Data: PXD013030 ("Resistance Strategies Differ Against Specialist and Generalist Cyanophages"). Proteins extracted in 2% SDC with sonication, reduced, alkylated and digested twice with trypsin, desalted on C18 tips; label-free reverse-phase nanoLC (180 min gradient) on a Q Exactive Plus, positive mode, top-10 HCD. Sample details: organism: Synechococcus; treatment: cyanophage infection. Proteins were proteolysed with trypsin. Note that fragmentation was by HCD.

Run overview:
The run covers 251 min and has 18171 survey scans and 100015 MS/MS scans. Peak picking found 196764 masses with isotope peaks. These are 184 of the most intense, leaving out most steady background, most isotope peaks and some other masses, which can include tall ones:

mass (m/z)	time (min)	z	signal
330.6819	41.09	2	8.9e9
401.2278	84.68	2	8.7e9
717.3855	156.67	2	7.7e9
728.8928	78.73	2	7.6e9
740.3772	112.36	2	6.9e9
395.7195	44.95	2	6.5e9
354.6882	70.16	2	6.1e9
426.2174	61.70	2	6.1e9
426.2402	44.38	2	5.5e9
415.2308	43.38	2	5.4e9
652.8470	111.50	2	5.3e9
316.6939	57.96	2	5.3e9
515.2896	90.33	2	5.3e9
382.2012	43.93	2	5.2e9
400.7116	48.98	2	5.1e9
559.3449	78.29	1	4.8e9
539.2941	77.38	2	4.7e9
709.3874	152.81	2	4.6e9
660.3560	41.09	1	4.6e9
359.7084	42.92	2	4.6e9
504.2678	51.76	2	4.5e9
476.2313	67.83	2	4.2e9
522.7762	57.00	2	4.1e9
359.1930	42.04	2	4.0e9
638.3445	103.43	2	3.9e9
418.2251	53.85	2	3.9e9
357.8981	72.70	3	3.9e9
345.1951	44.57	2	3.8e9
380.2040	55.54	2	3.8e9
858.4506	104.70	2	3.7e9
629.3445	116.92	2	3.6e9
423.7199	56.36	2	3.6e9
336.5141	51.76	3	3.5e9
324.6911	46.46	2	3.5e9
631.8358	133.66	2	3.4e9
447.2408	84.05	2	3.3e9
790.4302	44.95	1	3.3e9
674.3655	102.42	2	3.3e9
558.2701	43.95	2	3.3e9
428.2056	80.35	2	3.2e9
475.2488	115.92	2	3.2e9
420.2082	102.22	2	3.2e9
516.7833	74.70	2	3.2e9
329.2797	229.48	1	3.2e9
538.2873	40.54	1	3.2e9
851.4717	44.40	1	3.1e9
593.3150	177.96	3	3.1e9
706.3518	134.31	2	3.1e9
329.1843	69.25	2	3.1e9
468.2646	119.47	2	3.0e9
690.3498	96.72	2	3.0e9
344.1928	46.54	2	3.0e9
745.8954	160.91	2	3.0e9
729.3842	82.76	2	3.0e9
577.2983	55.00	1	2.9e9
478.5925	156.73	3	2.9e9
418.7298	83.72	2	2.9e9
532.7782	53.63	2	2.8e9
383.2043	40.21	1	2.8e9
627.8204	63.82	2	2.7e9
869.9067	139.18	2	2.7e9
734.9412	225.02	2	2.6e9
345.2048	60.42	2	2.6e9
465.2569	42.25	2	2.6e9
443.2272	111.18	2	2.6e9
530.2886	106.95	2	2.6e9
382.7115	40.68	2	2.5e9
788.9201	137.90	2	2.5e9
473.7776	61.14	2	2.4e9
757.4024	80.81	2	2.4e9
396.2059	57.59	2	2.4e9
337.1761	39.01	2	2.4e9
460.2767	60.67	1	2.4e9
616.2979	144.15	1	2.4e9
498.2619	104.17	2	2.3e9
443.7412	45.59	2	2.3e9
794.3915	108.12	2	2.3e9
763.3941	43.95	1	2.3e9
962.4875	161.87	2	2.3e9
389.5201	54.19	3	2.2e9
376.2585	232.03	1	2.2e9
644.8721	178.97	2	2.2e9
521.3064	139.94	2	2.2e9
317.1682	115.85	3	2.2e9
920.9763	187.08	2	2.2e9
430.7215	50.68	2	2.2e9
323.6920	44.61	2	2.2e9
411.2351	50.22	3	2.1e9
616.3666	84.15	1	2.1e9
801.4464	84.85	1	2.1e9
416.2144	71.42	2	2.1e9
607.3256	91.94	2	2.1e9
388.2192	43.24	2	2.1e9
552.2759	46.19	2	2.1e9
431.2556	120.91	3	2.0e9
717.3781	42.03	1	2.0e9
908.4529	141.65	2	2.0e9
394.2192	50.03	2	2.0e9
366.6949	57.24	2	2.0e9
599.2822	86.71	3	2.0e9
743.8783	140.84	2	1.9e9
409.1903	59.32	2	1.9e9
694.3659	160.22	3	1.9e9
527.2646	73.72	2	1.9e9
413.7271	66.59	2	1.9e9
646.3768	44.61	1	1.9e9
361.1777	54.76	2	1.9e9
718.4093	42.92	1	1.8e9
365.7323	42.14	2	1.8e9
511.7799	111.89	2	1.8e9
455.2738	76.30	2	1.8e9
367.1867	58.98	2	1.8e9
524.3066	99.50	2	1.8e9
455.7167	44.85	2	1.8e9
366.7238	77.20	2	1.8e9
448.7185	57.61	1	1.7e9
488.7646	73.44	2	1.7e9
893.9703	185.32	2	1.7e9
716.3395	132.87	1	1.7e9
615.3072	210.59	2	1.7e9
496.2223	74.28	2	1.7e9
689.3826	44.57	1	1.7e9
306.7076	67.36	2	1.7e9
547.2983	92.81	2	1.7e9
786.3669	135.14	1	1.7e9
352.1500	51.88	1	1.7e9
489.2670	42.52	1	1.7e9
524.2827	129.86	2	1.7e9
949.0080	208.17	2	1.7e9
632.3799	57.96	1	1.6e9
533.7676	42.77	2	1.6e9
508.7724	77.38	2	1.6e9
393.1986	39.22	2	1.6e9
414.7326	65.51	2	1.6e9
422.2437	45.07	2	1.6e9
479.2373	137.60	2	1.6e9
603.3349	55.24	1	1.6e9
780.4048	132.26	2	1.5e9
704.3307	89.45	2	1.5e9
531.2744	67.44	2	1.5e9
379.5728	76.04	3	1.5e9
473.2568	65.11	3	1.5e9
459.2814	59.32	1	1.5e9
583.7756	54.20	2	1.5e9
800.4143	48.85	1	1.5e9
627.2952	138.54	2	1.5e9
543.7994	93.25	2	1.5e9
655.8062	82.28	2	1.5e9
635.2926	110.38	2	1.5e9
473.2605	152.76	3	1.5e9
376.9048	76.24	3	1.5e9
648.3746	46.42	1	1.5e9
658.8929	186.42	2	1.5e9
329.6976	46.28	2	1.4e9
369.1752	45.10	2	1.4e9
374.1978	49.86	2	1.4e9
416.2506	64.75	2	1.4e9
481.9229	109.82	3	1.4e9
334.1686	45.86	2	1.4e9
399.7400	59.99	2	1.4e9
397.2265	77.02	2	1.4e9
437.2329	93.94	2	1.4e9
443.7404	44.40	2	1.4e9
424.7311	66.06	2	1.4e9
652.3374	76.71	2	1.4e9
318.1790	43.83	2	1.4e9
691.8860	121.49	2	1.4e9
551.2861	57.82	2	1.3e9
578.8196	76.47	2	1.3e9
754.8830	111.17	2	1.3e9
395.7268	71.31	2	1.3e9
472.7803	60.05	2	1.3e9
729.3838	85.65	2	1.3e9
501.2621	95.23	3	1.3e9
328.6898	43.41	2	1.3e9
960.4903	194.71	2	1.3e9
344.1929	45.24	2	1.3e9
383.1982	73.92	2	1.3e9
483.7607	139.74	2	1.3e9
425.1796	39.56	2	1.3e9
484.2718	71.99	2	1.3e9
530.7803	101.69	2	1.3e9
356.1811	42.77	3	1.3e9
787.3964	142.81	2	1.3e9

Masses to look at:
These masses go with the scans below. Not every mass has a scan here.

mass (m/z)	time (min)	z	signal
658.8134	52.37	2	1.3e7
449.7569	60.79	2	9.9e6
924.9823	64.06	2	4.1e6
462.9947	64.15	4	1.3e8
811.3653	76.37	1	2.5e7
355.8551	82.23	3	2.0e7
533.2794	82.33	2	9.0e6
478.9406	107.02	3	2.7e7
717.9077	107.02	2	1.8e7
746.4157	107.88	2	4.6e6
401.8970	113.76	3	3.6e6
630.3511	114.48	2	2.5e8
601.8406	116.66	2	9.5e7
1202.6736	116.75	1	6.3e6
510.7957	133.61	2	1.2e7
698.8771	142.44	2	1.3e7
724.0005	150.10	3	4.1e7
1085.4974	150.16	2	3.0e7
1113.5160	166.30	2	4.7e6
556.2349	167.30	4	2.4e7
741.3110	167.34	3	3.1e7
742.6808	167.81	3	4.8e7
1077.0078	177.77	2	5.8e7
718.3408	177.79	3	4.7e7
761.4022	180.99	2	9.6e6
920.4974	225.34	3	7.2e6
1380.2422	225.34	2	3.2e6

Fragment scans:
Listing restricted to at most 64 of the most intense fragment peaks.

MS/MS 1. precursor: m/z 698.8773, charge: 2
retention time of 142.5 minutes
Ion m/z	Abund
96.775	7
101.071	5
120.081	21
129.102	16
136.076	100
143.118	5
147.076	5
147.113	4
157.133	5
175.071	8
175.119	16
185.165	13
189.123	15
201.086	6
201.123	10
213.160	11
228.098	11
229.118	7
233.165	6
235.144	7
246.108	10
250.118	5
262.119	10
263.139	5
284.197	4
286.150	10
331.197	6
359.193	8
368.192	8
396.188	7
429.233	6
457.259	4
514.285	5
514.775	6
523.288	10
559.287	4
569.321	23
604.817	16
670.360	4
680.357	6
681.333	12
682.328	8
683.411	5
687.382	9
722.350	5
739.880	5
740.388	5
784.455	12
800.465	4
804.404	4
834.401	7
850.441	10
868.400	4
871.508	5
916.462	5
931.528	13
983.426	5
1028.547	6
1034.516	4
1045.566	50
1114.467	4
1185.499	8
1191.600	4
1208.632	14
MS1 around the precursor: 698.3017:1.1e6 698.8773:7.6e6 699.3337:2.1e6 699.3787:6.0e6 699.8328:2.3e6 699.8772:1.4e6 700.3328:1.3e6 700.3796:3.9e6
First choice: none found

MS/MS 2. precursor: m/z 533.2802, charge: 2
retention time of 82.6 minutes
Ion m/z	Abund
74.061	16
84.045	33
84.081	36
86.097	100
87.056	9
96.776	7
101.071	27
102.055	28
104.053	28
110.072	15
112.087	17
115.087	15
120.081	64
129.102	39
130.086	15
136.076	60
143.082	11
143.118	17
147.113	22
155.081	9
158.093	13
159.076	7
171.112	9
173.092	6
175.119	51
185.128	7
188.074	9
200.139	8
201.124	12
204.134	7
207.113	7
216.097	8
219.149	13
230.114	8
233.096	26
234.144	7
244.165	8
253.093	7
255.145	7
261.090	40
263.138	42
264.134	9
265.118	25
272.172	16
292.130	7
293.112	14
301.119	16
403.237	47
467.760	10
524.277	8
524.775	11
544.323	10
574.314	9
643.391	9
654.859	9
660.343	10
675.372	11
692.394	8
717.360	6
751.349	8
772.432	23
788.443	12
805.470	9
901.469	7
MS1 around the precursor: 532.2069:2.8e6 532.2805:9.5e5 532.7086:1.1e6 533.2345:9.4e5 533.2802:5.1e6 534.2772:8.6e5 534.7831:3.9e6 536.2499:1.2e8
First choice: MELTYRPR
Posterior probability: 99%
Labelled peaks:
  74.061 Imm-T
  84.045 Imm-E-18
  86.097 Imm-L/I
  102.055 Imm-E
  104.053 Imm-M
  112.087 Imm-R-17
  136.076 Imm-Y
  158.093 y1-17
  175.119 y1
  233.096 a2
  255.145 y2-17
  261.090 b2
  272.172 y2
  403.237 y6^2
  467.760 y7^2
  524.277 precursor-18^2
  524.775 precursor-18^2 13C
  574.314 y4-17
  788.443 y6-17
  805.470 y6

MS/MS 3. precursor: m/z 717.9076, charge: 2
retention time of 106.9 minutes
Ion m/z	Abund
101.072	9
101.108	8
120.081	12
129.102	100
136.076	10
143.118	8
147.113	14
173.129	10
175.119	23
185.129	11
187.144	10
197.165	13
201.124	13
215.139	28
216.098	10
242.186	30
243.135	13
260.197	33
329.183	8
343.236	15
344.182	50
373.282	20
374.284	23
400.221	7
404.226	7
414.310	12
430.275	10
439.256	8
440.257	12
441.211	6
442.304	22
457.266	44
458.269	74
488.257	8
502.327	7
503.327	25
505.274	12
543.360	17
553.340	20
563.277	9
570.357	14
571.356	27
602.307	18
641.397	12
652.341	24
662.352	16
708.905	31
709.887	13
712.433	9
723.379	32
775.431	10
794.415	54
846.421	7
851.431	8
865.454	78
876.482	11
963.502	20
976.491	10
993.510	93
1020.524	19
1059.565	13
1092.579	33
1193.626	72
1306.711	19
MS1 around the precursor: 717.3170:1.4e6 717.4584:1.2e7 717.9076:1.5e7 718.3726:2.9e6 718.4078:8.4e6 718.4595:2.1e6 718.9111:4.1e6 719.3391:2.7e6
First choice: KLTVQAAAFTASAR
Posterior probability: 99%
Labelled peaks:
  101.072 Imm-Q
  101.108 a1
  120.081 Imm-F
  173.129 int. TV-28
  175.119 y1
  187.144 int. LT-28
  201.124 int. TV
  215.139 int. LT
  242.186 b2
  329.183 int. TVQ
  343.236 b3
  400.221 int. TVQA
  404.226 y4
  414.310 a4
  442.304 b4
  488.257 y10-18^2
  505.274 y5
  553.340 b5-17
  570.357 b5
  641.397 b6
  652.341 y6
  708.905 precursor-18^2
  712.433 b7
  723.379 y7
  794.415 y8
  865.454 y9
  976.491 y10-17
  993.510 y10
  1092.579 y11
  1193.626 y12
  1306.711 y13

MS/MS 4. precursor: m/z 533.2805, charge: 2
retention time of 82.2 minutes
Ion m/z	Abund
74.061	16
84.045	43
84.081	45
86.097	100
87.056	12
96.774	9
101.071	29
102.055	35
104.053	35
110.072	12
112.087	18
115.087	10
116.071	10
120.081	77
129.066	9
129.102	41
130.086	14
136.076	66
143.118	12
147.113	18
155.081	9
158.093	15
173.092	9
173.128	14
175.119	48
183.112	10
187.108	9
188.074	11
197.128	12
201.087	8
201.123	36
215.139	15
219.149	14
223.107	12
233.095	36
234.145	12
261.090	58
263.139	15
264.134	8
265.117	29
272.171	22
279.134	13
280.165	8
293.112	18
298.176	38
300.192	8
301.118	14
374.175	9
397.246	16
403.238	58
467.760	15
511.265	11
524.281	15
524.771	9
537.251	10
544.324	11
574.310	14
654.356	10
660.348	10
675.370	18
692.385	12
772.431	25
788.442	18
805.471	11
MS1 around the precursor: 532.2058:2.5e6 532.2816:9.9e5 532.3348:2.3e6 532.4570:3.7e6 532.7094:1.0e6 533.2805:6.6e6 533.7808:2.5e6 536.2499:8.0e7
The same precursor as scan 2 and at about the same time. The peaks in common include that scan's b2, y1, y2, y6, y6^2 and y7^2.
First choice: MELTYRPR
Posterior probability: 99%
Labelled peaks:
  74.061 Imm-T
  84.045 Imm-E-18
  86.097 Imm-L/I
  102.055 Imm-E
  104.053 Imm-M
  112.087 Imm-R-17
  136.076 Imm-Y
  158.093 y1-17
  175.119 y1
  197.128 int. LT-18
  215.139 int. LT
  233.095 a2
  261.090 b2
  265.117 int. TY
  272.171 y2
  374.175 b3
  403.238 y6^2
  467.760 y7^2
  524.771 precursor-17^2
  574.310 y4-17
  692.385 y5
  788.442 y6-17
  805.471 y6

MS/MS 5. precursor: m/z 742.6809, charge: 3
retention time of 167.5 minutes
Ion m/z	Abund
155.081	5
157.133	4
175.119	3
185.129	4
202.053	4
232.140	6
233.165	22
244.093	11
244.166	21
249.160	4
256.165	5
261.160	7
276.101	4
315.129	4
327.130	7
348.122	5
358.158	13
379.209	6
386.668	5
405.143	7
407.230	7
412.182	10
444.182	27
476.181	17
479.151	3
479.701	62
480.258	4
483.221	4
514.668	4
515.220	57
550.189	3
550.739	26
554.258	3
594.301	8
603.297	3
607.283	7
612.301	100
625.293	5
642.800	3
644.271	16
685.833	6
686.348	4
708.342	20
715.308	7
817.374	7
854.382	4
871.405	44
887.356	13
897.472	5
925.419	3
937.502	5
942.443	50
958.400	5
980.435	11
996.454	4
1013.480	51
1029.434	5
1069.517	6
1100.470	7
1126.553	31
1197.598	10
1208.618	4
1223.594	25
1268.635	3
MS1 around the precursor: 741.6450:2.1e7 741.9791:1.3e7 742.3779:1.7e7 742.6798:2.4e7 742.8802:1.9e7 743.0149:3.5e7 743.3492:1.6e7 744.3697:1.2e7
First choice: [Carbamidomethyl]-AM[Oxidation]EAPAAGDAAALAAYNNTFGR
Posterior probability: 55%
Alternative assignments: AM[Oxidation]E[Carbamidomethyl]APAAGDAAALAAYNNTFGR (15%); anything else (30%)
Positional isomers that this scan does not fully resolve.
Labelled peaks, assuming the first:
  175.119 y1
  232.140 y2
  244.093 int. AGD
  256.165 int. AAL
  276.101 b2
  315.129 int. AAGD
  348.122 int. M[Oxidation]EA
  379.209 y3
  405.143 b3
  412.182 b4-64
  476.181 b4
  480.258 y4
  483.221 int. PAAGDA
  594.301 y5
  644.271 b6
  708.342 y6
  715.308 b7
  854.382 y7-17
  871.405 y7
  887.356 b9
  925.419 y8-17
  942.443 y8
  958.400 b10
  996.454 y9-17
  1013.480 y9
  1029.434 b11
  1100.470 b12
  1197.598 y11
  1268.635 y12

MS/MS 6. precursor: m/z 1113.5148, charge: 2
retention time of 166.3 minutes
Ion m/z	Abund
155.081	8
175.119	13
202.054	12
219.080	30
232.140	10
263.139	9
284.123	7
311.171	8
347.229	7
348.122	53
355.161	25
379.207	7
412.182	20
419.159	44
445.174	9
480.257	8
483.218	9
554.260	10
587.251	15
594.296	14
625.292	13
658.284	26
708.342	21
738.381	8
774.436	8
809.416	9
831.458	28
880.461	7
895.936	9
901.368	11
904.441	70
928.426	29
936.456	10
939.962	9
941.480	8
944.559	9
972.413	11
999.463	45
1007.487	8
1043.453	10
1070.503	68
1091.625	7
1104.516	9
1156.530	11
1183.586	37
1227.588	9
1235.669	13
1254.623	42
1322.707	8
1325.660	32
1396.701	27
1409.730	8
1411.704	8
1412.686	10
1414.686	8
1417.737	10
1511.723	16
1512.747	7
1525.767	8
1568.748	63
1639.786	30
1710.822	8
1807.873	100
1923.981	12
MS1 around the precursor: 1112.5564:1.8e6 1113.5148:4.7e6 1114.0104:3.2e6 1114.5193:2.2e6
First choice: not identified

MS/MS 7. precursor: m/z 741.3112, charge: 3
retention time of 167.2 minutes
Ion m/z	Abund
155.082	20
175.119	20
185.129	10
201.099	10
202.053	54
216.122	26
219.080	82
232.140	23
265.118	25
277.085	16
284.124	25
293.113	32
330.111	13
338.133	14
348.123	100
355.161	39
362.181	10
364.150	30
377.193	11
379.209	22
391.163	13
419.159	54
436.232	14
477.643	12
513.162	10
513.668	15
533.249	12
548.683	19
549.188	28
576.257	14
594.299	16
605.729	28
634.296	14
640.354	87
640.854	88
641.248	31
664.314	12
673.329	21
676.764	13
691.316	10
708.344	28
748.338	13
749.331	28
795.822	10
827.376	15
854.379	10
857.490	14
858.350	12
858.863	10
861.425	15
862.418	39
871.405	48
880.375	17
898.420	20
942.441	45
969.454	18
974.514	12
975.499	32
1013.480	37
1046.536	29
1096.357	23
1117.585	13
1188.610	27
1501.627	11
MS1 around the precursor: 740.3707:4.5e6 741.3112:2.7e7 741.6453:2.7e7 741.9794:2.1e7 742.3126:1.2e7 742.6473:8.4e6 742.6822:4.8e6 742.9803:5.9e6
First choice: AM[Oxidation]EAPAAGDAAALAAYNNTFGR, carrying an iron(III) ion in place of three protons (+52.911 Da) at an undetermined site
Posterior probability: 90%
Labelled peaks:
  155.082 b2-64
  175.119 y1
  219.080 b2
  232.140 y2
  284.124 b3-64
  330.111 b3-18
  348.123 b3
  355.161 b4-64
  362.181 y3-17
  379.209 y3
  391.163 a4
  419.159 b4
  594.299 y5
  691.316 y6-17
  708.344 y6
  854.379 y7-17
  871.405 y7
  942.441 y8
  1013.480 y9
  1096.357 b12

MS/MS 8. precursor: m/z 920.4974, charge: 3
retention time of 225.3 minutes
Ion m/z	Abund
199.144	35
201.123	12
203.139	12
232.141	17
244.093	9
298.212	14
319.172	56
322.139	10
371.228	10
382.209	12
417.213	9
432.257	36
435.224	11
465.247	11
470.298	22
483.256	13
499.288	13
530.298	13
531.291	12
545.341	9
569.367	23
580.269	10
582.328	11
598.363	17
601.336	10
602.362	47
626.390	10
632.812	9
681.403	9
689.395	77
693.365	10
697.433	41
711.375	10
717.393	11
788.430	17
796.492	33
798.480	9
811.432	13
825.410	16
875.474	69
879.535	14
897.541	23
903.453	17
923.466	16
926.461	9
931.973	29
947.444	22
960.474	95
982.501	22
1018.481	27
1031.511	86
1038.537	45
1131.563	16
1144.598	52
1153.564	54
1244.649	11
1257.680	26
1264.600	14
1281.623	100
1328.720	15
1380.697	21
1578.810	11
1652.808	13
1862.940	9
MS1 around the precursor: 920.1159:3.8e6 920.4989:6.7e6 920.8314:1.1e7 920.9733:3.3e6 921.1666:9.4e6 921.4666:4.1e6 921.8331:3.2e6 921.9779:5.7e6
First choice: VVVTGLGAVTPIGNTVQDYWSGLISGR
Posterior probability: 99%
Labelled peaks:
  199.144 b2
  201.123 int. VT
  232.141 y2
  244.093 int. QD
  298.212 b3
  319.172 y3
  371.228 int. VTGL
  382.209 int. PIGN
  432.257 y4
  483.256 int. PIGNT
  545.341 y5
  569.367 b6
  582.328 int. PIGNTV
  602.362 y6
  626.390 b7
  689.395 y7
  796.492 b9
  875.474 y8
  879.535 b10-18
  897.541 b10
  923.466 y17-17^2
  931.973 y17^2
  982.501 y18^2
  1038.537 y9
  1153.564 y10
  1264.600 y11-17
  1281.623 y11
  1380.697 y12
  1652.808 y15
  1862.940 y17
Apparently also in the isolation window: YVSYALLAGDASVLQDR (2+, m/z 920.98): y4 531.291, y6 717.393, y7 788.430, y8 903.453, y9 960.474, y10 1031.511, y11 1144.598, y12 1257.680, y13 1328.720, y15 1578.810

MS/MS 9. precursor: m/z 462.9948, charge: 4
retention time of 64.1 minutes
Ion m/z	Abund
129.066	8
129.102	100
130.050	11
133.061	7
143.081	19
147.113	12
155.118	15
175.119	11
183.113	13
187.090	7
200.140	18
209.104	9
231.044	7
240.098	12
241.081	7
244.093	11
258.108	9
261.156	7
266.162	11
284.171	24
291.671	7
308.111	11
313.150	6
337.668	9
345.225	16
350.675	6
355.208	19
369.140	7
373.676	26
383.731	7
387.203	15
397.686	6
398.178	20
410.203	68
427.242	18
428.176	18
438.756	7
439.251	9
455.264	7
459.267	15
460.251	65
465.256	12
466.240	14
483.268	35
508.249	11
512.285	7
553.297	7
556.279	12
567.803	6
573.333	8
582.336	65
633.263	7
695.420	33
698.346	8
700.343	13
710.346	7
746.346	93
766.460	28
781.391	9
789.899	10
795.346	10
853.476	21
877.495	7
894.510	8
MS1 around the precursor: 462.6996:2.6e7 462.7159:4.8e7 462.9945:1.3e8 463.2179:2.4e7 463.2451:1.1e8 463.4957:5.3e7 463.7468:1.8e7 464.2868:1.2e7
First choice: AAKPSQDQEQALVQAHK
Posterior probability: 99%
Labelled peaks:
  129.102 y1-18
  143.081 b2
  147.113 y1
  266.162 y2-18
  284.171 y2
  291.671 y5^2
  313.150 int. PSQ
  355.208 y3
  383.731 y7^2
  428.176 int. PSQD
  439.251 y8-17^2
  455.264 b5
  465.256 y4-18
  466.240 y4-17
  483.268 y4
  512.285 y9^2
  567.803 y10-17^2
  582.336 y5
  695.420 y6
  698.346 b7
  766.460 y7
  781.391 y14-17^2
  789.899 y14^2
  877.495 y8-17
  894.510 y8

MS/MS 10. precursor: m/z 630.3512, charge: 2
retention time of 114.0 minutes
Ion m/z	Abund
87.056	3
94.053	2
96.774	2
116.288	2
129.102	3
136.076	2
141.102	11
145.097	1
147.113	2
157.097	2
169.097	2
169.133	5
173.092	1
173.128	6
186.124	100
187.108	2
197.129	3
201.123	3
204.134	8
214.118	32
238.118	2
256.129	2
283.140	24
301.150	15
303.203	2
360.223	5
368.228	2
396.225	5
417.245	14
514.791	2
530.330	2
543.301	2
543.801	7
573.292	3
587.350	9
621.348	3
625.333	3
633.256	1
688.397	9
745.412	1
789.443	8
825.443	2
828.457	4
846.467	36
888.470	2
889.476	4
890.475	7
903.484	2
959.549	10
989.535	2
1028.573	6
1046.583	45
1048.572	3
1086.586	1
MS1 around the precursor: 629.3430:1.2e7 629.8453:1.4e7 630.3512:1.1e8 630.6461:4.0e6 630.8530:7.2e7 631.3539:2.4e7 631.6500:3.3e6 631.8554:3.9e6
First choice: [Carbamidomethyl]-GVSLGTTGIGGVGK
Posterior probability: 60%
Alternative assignments: anything else (40%)
Labelled peaks:
  87.056 a1
  129.102 y1-18
  147.113 y1
  157.097 int. GV
  173.128 int. SL-28
  186.124 a2
  187.108 y2-17
  201.123 int. SL
  204.134 y2
  214.118 b2
  283.140 b3-18
  301.150 b3
  303.203 y3
  360.223 y4
  396.225 b4-18
  417.245 y5
  514.791 y12-18^2
  530.330 y6
  587.350 y7
  621.348 precursor-18^2
  688.397 y8
  789.443 y9
  825.443 b9-18
  828.457 y10-18
  846.467 y10
  959.549 y11
  1028.573 y12-18
  1046.583 y12

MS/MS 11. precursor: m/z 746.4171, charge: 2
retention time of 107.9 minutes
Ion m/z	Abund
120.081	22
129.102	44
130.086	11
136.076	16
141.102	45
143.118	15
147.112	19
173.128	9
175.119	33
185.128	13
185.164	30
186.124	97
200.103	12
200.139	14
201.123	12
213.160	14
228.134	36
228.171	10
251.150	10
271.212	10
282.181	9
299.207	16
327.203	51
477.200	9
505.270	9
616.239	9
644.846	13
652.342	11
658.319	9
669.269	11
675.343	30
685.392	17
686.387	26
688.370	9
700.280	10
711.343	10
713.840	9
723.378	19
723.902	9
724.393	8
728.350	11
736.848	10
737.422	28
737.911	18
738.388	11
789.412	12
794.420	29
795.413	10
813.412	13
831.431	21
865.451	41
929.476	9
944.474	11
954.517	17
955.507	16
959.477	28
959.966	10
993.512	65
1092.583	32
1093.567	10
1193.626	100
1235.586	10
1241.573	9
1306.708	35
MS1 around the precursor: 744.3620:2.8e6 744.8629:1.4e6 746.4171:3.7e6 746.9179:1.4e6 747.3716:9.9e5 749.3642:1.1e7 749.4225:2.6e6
Compared with scan 3, the neutral mass is about 57.02 Da heavier. Shared peaks include scan 3's y6, y7, y8, y9, y10, y11, y12 and y13. Moved by the same mass: that scan's b2 to 299.207.
First choice: K[Carbamidomethyl]LTVQAAAFTASAR
Posterior probability: 60%
Alternative assignments: [Carbamidomethyl]-KLTVQAAAFTASAR (25%)
Positional isomers that this scan does not fully resolve.
Labelled peaks, assuming the first:
  120.081 Imm-F
  175.119 y1
  271.212 a2
  282.181 b2-17
  299.207 b2
  505.270 y5
  652.342 y6
  723.378 y7
  737.911 precursor-17^2
  794.420 y8
  865.451 y9
  993.512 y10
  1092.583 y11
  1193.626 y12
  1306.708 y13

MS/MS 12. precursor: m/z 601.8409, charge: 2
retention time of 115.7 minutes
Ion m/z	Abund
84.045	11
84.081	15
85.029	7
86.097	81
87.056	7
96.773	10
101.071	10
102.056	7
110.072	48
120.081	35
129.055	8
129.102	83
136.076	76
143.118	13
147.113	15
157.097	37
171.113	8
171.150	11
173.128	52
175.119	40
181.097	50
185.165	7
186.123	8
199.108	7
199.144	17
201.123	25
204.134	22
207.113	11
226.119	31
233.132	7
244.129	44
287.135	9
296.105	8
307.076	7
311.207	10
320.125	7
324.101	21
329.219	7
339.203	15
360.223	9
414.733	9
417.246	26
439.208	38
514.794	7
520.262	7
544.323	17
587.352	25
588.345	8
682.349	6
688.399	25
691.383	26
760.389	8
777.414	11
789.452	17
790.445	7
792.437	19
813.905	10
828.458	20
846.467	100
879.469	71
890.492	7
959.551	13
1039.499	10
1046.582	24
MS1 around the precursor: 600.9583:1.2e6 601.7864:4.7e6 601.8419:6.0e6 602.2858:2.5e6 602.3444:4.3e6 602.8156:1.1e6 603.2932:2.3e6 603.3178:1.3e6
First choice: GVSLGTTGIGGVGK
Posterior probability: 99%
Labelled peaks:
  84.081 Imm-K-17
  86.097 Imm-L/I
  129.102 a2
  143.118 int. LG-28
  147.113 y1
  157.097 b2
  171.113 int. LG
  173.128 int. SL-28
  186.123 y2-18
  201.123 int. SL
  204.134 y2
  226.119 b3-18
  244.129 b3
  339.203 b4-18
  360.223 y4
  414.733 y10-18^2
  417.246 y5
  514.794 y12-18^2
  587.352 y7
  688.399 y8
  789.452 y9
  828.458 y10-18
  846.467 y10
  959.551 y11
  1046.582 y12

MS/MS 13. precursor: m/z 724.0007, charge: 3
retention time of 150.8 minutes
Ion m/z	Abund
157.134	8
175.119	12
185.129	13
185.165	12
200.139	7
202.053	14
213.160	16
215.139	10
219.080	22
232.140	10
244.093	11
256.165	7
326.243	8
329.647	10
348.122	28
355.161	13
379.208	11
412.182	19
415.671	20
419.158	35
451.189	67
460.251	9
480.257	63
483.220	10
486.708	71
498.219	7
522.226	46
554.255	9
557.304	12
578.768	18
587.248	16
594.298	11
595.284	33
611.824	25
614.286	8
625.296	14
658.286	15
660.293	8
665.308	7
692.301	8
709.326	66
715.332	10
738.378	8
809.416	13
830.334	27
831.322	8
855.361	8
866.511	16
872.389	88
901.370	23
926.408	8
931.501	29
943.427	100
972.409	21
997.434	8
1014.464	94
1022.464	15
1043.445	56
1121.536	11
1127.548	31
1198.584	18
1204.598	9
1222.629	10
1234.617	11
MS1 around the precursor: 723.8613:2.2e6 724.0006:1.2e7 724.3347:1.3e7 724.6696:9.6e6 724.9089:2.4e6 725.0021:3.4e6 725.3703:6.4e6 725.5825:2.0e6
Compared with scan 7, this peptide measures about 51.93 Da lighter. The peaks in common include scan 7's b2, b3, b4, y1, y2 and y3.
First choice: AM[Oxidation]EAPAAGDAAALAAYNN[Deamidated]TFGR
Posterior probability: 90%
Alternative assignments: AM[Oxidation]EAPAAGDAAALAAYN[Deamidated]NTFGR (5%)
Positional isomers that this scan does not fully resolve.
Labelled peaks, assuming the first:
  157.134 int. AL-28
  175.119 y1
  185.129 int. AL
  219.080 b2
  232.140 y2
  244.093 int. AGD
  256.165 int. AAL
  348.122 b3
  355.161 b4-64
  379.208 y3
  412.182 int. PAAGD
  419.158 b4
  480.257 y4
  483.220 int. PAAGDA
  587.248 b6
  595.284 y5
  658.286 b7
  692.301 y6-17
  709.326 y6
  830.334 b9
  855.361 y7-17
  872.389 y7
  901.370 b10
  926.408 y8-17
  943.427 y8
  972.409 b11
  997.434 y9-17
  1014.464 y9
  1043.445 b12
  1127.548 y10
  1198.584 y11

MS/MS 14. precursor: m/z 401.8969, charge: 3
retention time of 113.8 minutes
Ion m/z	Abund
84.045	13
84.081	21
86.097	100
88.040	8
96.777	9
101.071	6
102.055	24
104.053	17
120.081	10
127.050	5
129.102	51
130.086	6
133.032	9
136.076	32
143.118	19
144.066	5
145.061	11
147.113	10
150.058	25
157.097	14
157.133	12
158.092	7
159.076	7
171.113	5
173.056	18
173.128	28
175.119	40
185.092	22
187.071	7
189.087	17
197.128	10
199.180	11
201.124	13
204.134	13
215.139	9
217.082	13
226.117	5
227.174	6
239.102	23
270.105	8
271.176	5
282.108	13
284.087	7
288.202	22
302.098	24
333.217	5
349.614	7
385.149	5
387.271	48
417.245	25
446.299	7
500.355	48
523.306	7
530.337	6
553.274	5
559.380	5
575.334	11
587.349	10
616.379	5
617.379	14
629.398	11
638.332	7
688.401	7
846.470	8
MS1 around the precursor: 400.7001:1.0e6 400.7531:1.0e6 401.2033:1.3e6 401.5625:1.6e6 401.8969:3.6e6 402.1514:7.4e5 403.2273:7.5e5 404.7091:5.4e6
First choice: GVSLGTTGIGGVGK isolated at M+1
Posterior probability: 98%
Labelled peaks:
  84.081 Imm-K-17
  86.097 Imm-L/I
  129.102 a2
  130.086 y1-17
  147.113 y1
  157.097 b2
  204.134 y2
  226.117 b3-18
  417.245 y5
  587.349 y7
  688.401 y8
  846.470 y10

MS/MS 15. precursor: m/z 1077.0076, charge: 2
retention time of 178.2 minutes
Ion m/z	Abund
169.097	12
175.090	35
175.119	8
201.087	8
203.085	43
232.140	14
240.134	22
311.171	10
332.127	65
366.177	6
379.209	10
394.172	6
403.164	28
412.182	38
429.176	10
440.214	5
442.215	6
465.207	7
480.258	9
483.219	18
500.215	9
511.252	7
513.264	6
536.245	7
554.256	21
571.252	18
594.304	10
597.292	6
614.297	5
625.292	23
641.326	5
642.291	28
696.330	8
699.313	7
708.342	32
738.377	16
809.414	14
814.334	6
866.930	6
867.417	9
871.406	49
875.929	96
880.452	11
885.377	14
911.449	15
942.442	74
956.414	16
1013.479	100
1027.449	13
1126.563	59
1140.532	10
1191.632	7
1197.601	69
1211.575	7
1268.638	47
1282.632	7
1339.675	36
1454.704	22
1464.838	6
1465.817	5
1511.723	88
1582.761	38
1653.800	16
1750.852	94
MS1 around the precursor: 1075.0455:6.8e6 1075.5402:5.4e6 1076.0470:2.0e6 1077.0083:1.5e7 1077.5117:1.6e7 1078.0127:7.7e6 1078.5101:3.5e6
Against scan 13, the neutral mass is about 16.98 Da lighter. The peaks in common include that scan's y1, y2, y3 and y4.
First choice: AMEAPAAGDAAALAAYNNTFGR
Posterior probability: 99%
Labelled peaks:
  169.097 int. AP
  175.090 a2
  175.119 y1
  201.087 int. EA
  203.085 b2
  232.140 y2
  240.134 int. APA
  311.171 int. APAA
  332.127 b3
  379.209 y3
  403.164 b4
  412.182 int. PAAGD
  480.258 y4
  483.219 int. PAAGDA
  500.215 b5
  571.252 b6
  594.304 y5
  614.297 a7
  642.291 b7
  699.313 b8
  708.342 y6
  814.334 b9
  866.930 y18-18^2
  867.417 y18-17^2
  871.406 y7
  875.929 y18^2
  885.377 b10
  911.449 y19^2
  942.442 y8
  956.414 b11
  1013.479 y9
  1027.449 b12
  1126.563 y10
  1140.532 b13
  1197.601 y11
  1211.575 b14
  1268.638 y12
  1339.675 y13
  1454.704 y14
  1511.723 y15
  1582.761 y16
  1653.800 y17
  1750.852 y18

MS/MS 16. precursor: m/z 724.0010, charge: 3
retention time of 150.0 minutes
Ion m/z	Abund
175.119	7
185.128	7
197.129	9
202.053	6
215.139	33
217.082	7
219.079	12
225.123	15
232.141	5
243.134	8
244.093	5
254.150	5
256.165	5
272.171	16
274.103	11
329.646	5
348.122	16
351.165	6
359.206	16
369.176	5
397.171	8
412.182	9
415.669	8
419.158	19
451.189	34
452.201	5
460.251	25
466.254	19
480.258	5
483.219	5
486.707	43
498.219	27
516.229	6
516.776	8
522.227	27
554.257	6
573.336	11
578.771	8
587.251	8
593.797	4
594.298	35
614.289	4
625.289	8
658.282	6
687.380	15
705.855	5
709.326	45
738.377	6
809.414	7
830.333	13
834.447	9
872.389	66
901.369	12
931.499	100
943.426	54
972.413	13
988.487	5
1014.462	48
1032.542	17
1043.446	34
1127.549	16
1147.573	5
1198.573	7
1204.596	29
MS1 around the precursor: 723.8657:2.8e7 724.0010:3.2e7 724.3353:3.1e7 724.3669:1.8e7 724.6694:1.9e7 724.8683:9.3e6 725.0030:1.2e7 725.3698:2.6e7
Same precursor as scan 13. A modification may sit on another residue here, which would move the fragments between the two sites. Recurring here: scan 13's y2, y4, y6, y7, y8, y9, y10 and y11.
First choice: AM[Oxidation]EAPAAGDAAALAAYN[Deamidated]NTFGR
Posterior probability: 95%
Labelled peaks:
  175.119 y1
  185.128 int. AL
  219.079 b2
  232.141 y2
  244.093 int. AGD
  256.165 int. AAL
  348.122 b3
  369.176 int. EAPA
  412.182 int. PAAGD
  419.158 b4
  480.258 y4
  483.219 int. PAAGDA
  587.251 b6
  594.298 y5
  658.282 b7
  709.326 y6
  830.333 b9
  872.389 y7
  901.369 b10
  943.426 y8
  972.413 b11
  1014.462 y9
  1043.446 b12
  1127.549 y10
  1198.573 y11

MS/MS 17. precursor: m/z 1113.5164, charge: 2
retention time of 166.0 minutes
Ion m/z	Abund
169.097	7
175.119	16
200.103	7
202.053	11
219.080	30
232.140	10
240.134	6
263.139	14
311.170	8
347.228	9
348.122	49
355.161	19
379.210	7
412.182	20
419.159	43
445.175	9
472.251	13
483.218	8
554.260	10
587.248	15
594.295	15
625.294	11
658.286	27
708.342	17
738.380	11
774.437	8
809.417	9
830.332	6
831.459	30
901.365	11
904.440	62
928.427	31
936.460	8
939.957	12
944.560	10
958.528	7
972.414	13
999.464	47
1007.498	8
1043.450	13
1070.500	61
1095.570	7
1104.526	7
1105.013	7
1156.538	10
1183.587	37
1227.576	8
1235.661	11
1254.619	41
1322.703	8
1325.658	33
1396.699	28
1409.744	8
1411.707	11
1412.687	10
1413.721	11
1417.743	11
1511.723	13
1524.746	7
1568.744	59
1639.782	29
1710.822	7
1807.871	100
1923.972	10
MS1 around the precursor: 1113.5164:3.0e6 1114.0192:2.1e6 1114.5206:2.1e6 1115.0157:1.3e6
First choice: no reliable match

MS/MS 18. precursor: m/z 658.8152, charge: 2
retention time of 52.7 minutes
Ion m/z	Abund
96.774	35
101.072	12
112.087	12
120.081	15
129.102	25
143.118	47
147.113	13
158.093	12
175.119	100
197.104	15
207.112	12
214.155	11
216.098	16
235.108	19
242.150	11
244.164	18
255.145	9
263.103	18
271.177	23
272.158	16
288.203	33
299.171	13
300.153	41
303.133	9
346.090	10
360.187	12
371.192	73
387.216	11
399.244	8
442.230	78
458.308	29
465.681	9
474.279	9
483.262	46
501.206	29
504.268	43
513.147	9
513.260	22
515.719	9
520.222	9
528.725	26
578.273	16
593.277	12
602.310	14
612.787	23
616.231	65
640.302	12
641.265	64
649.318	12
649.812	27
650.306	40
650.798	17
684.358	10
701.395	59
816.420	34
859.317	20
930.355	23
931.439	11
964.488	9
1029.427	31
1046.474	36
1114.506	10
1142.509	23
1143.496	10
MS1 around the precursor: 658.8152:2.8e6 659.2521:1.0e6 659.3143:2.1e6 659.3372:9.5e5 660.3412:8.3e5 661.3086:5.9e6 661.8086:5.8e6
First choice: [Carbamidomethyl]-GRDDDNEAVIR
Posterior probability: 55%
Alternative assignments: GRD[Carbamidomethyl]DDNEAVIR (5%); anything else (40%)
Positional isomers that this scan does not fully resolve.
Labelled peaks, assuming the first:
  112.087 Imm-R-17
  158.093 y1-17
  175.119 y1
  271.177 y2-17
  288.203 y2
  300.153 int. EAV
  346.090 int. DDD
  458.308 y4
  465.681 b8^2
  501.206 b4
  593.277 y10-17^2
  616.231 b5
  649.812 precursor-18^2
  650.306 precursor-17^2
  701.395 y6
  816.420 y7
  859.317 b7
  930.355 b8
  1029.427 b9
  1046.474 y9
  1114.506 a10
  1142.509 b10

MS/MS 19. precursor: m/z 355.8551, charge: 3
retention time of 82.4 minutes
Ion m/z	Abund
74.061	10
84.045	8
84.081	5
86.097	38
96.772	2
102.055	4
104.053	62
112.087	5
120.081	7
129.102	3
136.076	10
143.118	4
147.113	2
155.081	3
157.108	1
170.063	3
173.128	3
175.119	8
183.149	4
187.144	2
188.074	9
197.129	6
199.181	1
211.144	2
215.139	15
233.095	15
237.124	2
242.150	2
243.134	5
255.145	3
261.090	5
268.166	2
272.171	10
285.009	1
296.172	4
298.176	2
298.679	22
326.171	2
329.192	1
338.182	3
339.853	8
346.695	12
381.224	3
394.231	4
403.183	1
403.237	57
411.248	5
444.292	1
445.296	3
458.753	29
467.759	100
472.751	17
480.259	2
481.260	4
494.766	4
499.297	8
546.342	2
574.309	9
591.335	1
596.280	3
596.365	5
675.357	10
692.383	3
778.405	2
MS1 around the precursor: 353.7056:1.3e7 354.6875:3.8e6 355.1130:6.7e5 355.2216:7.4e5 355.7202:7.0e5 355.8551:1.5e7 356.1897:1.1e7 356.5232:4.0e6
The same neutral mass as scan 2, in a different charge state and at about the same time. The peaks in common include scan 2's b2, y1, y2, y6^2 and y7^2.
First choice: MELTYRPR
Posterior probability: 99%
Labelled peaks:
  74.061 Imm-T
  84.045 Imm-E-18
  86.097 Imm-L/I
  102.055 Imm-E
  104.053 Imm-M
  112.087 Imm-R-17
  136.076 Imm-Y
  157.108 y1-18
  175.119 y1
  187.144 int. LT-28
  197.129 int. LT-18
  215.139 int. LT
  233.095 a2
  243.134 int. EL
  255.145 y2-17
  261.090 b2
  272.171 y2
  296.172 y4^2
  338.182 y5-17^2
  346.695 y5^2
  394.231 y6-18^2
  403.237 y6^2
  411.248 y3-17
  458.753 y7-18^2
  467.759 y7^2
  574.309 y4-17
  591.335 y4
  675.357 y5-17
  692.383 y5

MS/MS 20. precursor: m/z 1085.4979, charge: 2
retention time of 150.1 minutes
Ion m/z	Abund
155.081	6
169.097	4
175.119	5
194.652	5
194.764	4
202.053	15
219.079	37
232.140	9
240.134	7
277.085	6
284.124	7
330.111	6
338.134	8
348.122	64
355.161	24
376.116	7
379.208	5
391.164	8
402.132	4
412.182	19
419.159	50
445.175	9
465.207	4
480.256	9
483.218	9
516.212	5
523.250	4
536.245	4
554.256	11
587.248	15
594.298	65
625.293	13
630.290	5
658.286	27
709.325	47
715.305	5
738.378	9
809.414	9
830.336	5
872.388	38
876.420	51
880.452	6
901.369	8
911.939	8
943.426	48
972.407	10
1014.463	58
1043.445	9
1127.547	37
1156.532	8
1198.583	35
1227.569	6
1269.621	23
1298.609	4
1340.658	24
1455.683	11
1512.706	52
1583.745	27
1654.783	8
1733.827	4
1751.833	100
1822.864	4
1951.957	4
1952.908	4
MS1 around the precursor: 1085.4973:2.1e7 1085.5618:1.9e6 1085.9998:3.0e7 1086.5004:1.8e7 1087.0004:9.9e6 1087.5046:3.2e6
The same neutral mass as scan 16, at another charge and at about the same time. Recurring here: scan 16's y4, y5, y6, y7, y8, y9, y10 and y11.
First choice: AM[Oxidation]EAPAAGDAAALAAYN[Deamidated]NTFGR
Posterior probability: 98%
Labelled peaks:
  155.081 b2-64
  169.097 int. AP
  175.119 y1
  219.079 b2
  232.140 y2
  240.134 int. APA
  277.085 int. M[Oxidation]E
  284.124 b3-64
  330.111 b3-18
  348.122 b3
  355.161 b4-64
  379.208 y3
  391.164 a4
  412.182 int. PAAGD
  419.159 b4
  445.175 int. M[Oxidation]EAP
  480.256 y4
  483.218 int. PAAGDA
  516.212 b5
  523.250 b6-64
  587.248 b6
  594.298 y5
  630.290 a7
  658.286 b7
  709.325 y6
  715.305 b8
  830.336 b9
  872.388 y7
  876.420 y18^2
  901.369 b10
  911.939 y19^2
  943.426 y8
  972.407 b11
  1014.463 y9
  1043.445 b12
  1127.547 y10
  1156.532 b13
  1198.583 y11
  1227.569 b14
  1269.621 y12
  1298.609 b15
  1340.658 y13
  1455.683 y14
  1512.706 y15
  1583.745 y16
  1654.783 y17
  1733.827 y18-18
  1751.833 y18
  1822.864 y19

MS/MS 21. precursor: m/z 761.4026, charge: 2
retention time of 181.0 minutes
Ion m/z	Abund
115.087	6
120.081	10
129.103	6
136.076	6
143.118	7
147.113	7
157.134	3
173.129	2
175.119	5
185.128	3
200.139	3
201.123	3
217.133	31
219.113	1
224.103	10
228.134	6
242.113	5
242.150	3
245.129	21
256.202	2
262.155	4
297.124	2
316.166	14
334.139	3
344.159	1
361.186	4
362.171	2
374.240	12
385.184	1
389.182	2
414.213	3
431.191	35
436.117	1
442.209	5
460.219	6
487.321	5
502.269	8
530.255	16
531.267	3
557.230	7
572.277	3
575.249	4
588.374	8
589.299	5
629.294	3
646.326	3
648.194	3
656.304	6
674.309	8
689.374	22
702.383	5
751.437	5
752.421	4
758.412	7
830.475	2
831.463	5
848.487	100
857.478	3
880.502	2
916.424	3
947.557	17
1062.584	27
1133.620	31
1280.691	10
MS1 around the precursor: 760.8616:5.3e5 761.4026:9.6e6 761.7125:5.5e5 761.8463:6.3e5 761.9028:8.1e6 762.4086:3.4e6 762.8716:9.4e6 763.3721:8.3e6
First choice: GSPFADVPYTINLK
Posterior probability: 99%
Labelled peaks:
  120.081 Imm-F
  129.103 y1-18
  136.076 Imm-Y
  147.113 y1
  200.139 int. IN-28
  217.133 int. PF-28
  219.113 int. FA
  224.103 b3-18
  228.134 int. IN
  242.113 b3
  245.129 int. PF
  316.166 int. PFA
  334.139 int. FAD
  344.159 int. PYT-18
  361.186 a4
  362.171 int. PYT
  374.240 y3
  389.182 b4
  431.191 int. PFAD
  442.209 b5-18
  460.219 b5
  487.321 y4
  557.230 b6-18
  575.249 b6
  588.374 y5
  589.299 int. PYTIN
  656.304 b7-18
  674.309 b7
  689.374 y12^2
  702.383 int. PYTINL
  751.437 y6
  830.475 y7-18
  831.463 y7-17
  848.487 y7
  916.424 b9-18
  947.557 y8
  1062.584 y9
  1133.620 y10
  1280.691 y11

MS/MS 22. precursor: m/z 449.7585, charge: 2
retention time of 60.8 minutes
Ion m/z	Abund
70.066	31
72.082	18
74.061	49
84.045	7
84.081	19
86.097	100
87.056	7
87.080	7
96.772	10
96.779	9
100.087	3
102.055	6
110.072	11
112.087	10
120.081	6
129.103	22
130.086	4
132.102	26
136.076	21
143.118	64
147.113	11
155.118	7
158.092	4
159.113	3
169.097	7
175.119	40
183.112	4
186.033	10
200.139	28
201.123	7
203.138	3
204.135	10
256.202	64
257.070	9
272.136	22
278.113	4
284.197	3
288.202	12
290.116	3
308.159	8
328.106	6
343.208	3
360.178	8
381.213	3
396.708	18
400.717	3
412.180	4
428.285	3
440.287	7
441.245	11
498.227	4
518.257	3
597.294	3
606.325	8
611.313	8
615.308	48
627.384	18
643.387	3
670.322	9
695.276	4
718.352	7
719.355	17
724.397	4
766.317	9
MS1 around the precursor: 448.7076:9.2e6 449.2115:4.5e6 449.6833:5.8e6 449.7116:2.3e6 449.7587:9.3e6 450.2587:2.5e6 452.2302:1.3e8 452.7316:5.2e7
First choice: RDPELLR
Posterior probability: 90%
Labelled peaks:
  70.066 Imm-P
  84.045 Imm-E-18
  86.097 Imm-L/I
  102.055 Imm-E
  112.087 Imm-R-17
  158.092 y1-17
  175.119 y1
  272.136 b2
  288.202 y2
  441.245 precursor-17^2
  498.227 b4
  611.313 b5
  627.384 y5
  724.397 b6

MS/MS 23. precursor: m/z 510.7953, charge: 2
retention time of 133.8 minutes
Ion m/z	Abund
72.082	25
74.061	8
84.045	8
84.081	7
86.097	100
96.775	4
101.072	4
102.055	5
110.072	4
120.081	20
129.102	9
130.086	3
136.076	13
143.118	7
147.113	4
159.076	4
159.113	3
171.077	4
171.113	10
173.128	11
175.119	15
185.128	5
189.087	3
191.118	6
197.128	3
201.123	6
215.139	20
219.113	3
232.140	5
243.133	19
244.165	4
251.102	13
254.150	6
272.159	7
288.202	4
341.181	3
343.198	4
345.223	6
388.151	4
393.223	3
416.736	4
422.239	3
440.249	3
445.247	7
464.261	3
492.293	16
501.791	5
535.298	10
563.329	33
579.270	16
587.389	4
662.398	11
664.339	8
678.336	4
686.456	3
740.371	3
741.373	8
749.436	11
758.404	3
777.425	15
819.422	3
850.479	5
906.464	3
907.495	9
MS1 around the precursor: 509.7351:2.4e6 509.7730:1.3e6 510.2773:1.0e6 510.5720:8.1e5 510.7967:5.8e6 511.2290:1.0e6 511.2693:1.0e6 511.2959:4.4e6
First choice: LGTSVAFLGR
Posterior probability: 99%
Labelled peaks:
  72.082 Imm-V
  74.061 Imm-T
  86.097 Imm-L/I
  120.081 Imm-F
  143.118 a2
  159.076 int. GT
  171.077 int. TS-18
  171.113 b2
  175.119 y1
  189.087 int. TS
  191.118 int. AF-28
  219.113 int. AF
  232.140 y2
  244.165 a3
  254.150 b3-18
  272.159 b3
  341.181 b4-18
  345.223 y3
  416.736 y8-18^2
  440.249 b5-18
  445.247 y9-18^2
  492.293 y4
  501.791 precursor-18^2
  563.329 y5
  662.398 y6
  749.436 y7
  850.479 y8
  907.495 y9

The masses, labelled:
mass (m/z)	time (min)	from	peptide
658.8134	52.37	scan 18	[Carbamidomethyl]-GRDDDNEAVIR (uncertain)
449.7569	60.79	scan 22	RDPELLR
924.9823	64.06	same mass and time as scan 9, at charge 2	AAKPSQDQEQALVQAHK
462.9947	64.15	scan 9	AAKPSQDQEQALVQAHK
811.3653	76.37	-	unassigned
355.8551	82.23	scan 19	MELTYRPR
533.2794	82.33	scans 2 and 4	MELTYRPR
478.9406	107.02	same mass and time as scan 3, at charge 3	KLTVQAAAFTASAR
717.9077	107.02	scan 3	KLTVQAAAFTASAR
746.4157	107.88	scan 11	K[Carbamidomethyl]LTVQAAAFTASAR (site uncertain)
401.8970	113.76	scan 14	GVSLGTTGIGGVGK isolated at M+1
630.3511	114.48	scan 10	[Carbamidomethyl]-GVSLGTTGIGGVGK (uncertain)
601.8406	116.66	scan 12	GVSLGTTGIGGVGK
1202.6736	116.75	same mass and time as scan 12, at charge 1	GVSLGTTGIGGVGK
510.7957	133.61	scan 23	LGTSVAFLGR
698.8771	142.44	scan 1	unassigned
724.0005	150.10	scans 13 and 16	AM[Oxidation]EAPAAGDAAALAAYN[Deamidated]NTFGR
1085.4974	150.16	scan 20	AM[Oxidation]EAPAAGDAAALAAYN[Deamidated]NTFGR
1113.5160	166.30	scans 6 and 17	unassigned
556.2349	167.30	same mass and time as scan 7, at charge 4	AM[Oxidation]EAPAAGDAAALAAYNNTFGR plus an iron(III) ion in place of three protons (+52.911 Da), site not determined
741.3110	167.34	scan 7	AM[Oxidation]EAPAAGDAAALAAYNNTFGR with an iron(III) ion in place of three protons (+52.911 Da) (unlocalised)
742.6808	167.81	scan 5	[Carbamidomethyl]-AM[Oxidation]EAPAAGDAAALAAYNNTFGR (uncertain)
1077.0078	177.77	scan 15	AMEAPAAGDAAALAAYNNTFGR
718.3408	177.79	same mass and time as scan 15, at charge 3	AMEAPAAGDAAALAAYNNTFGR
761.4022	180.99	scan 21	GSPFADVPYTINLK
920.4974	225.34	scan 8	VVVTGLGAVTPIGNTVQDYWSGLISGR
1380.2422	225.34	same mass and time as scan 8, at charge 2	VVVTGLGAVTPIGNTVQDYWSGLISGR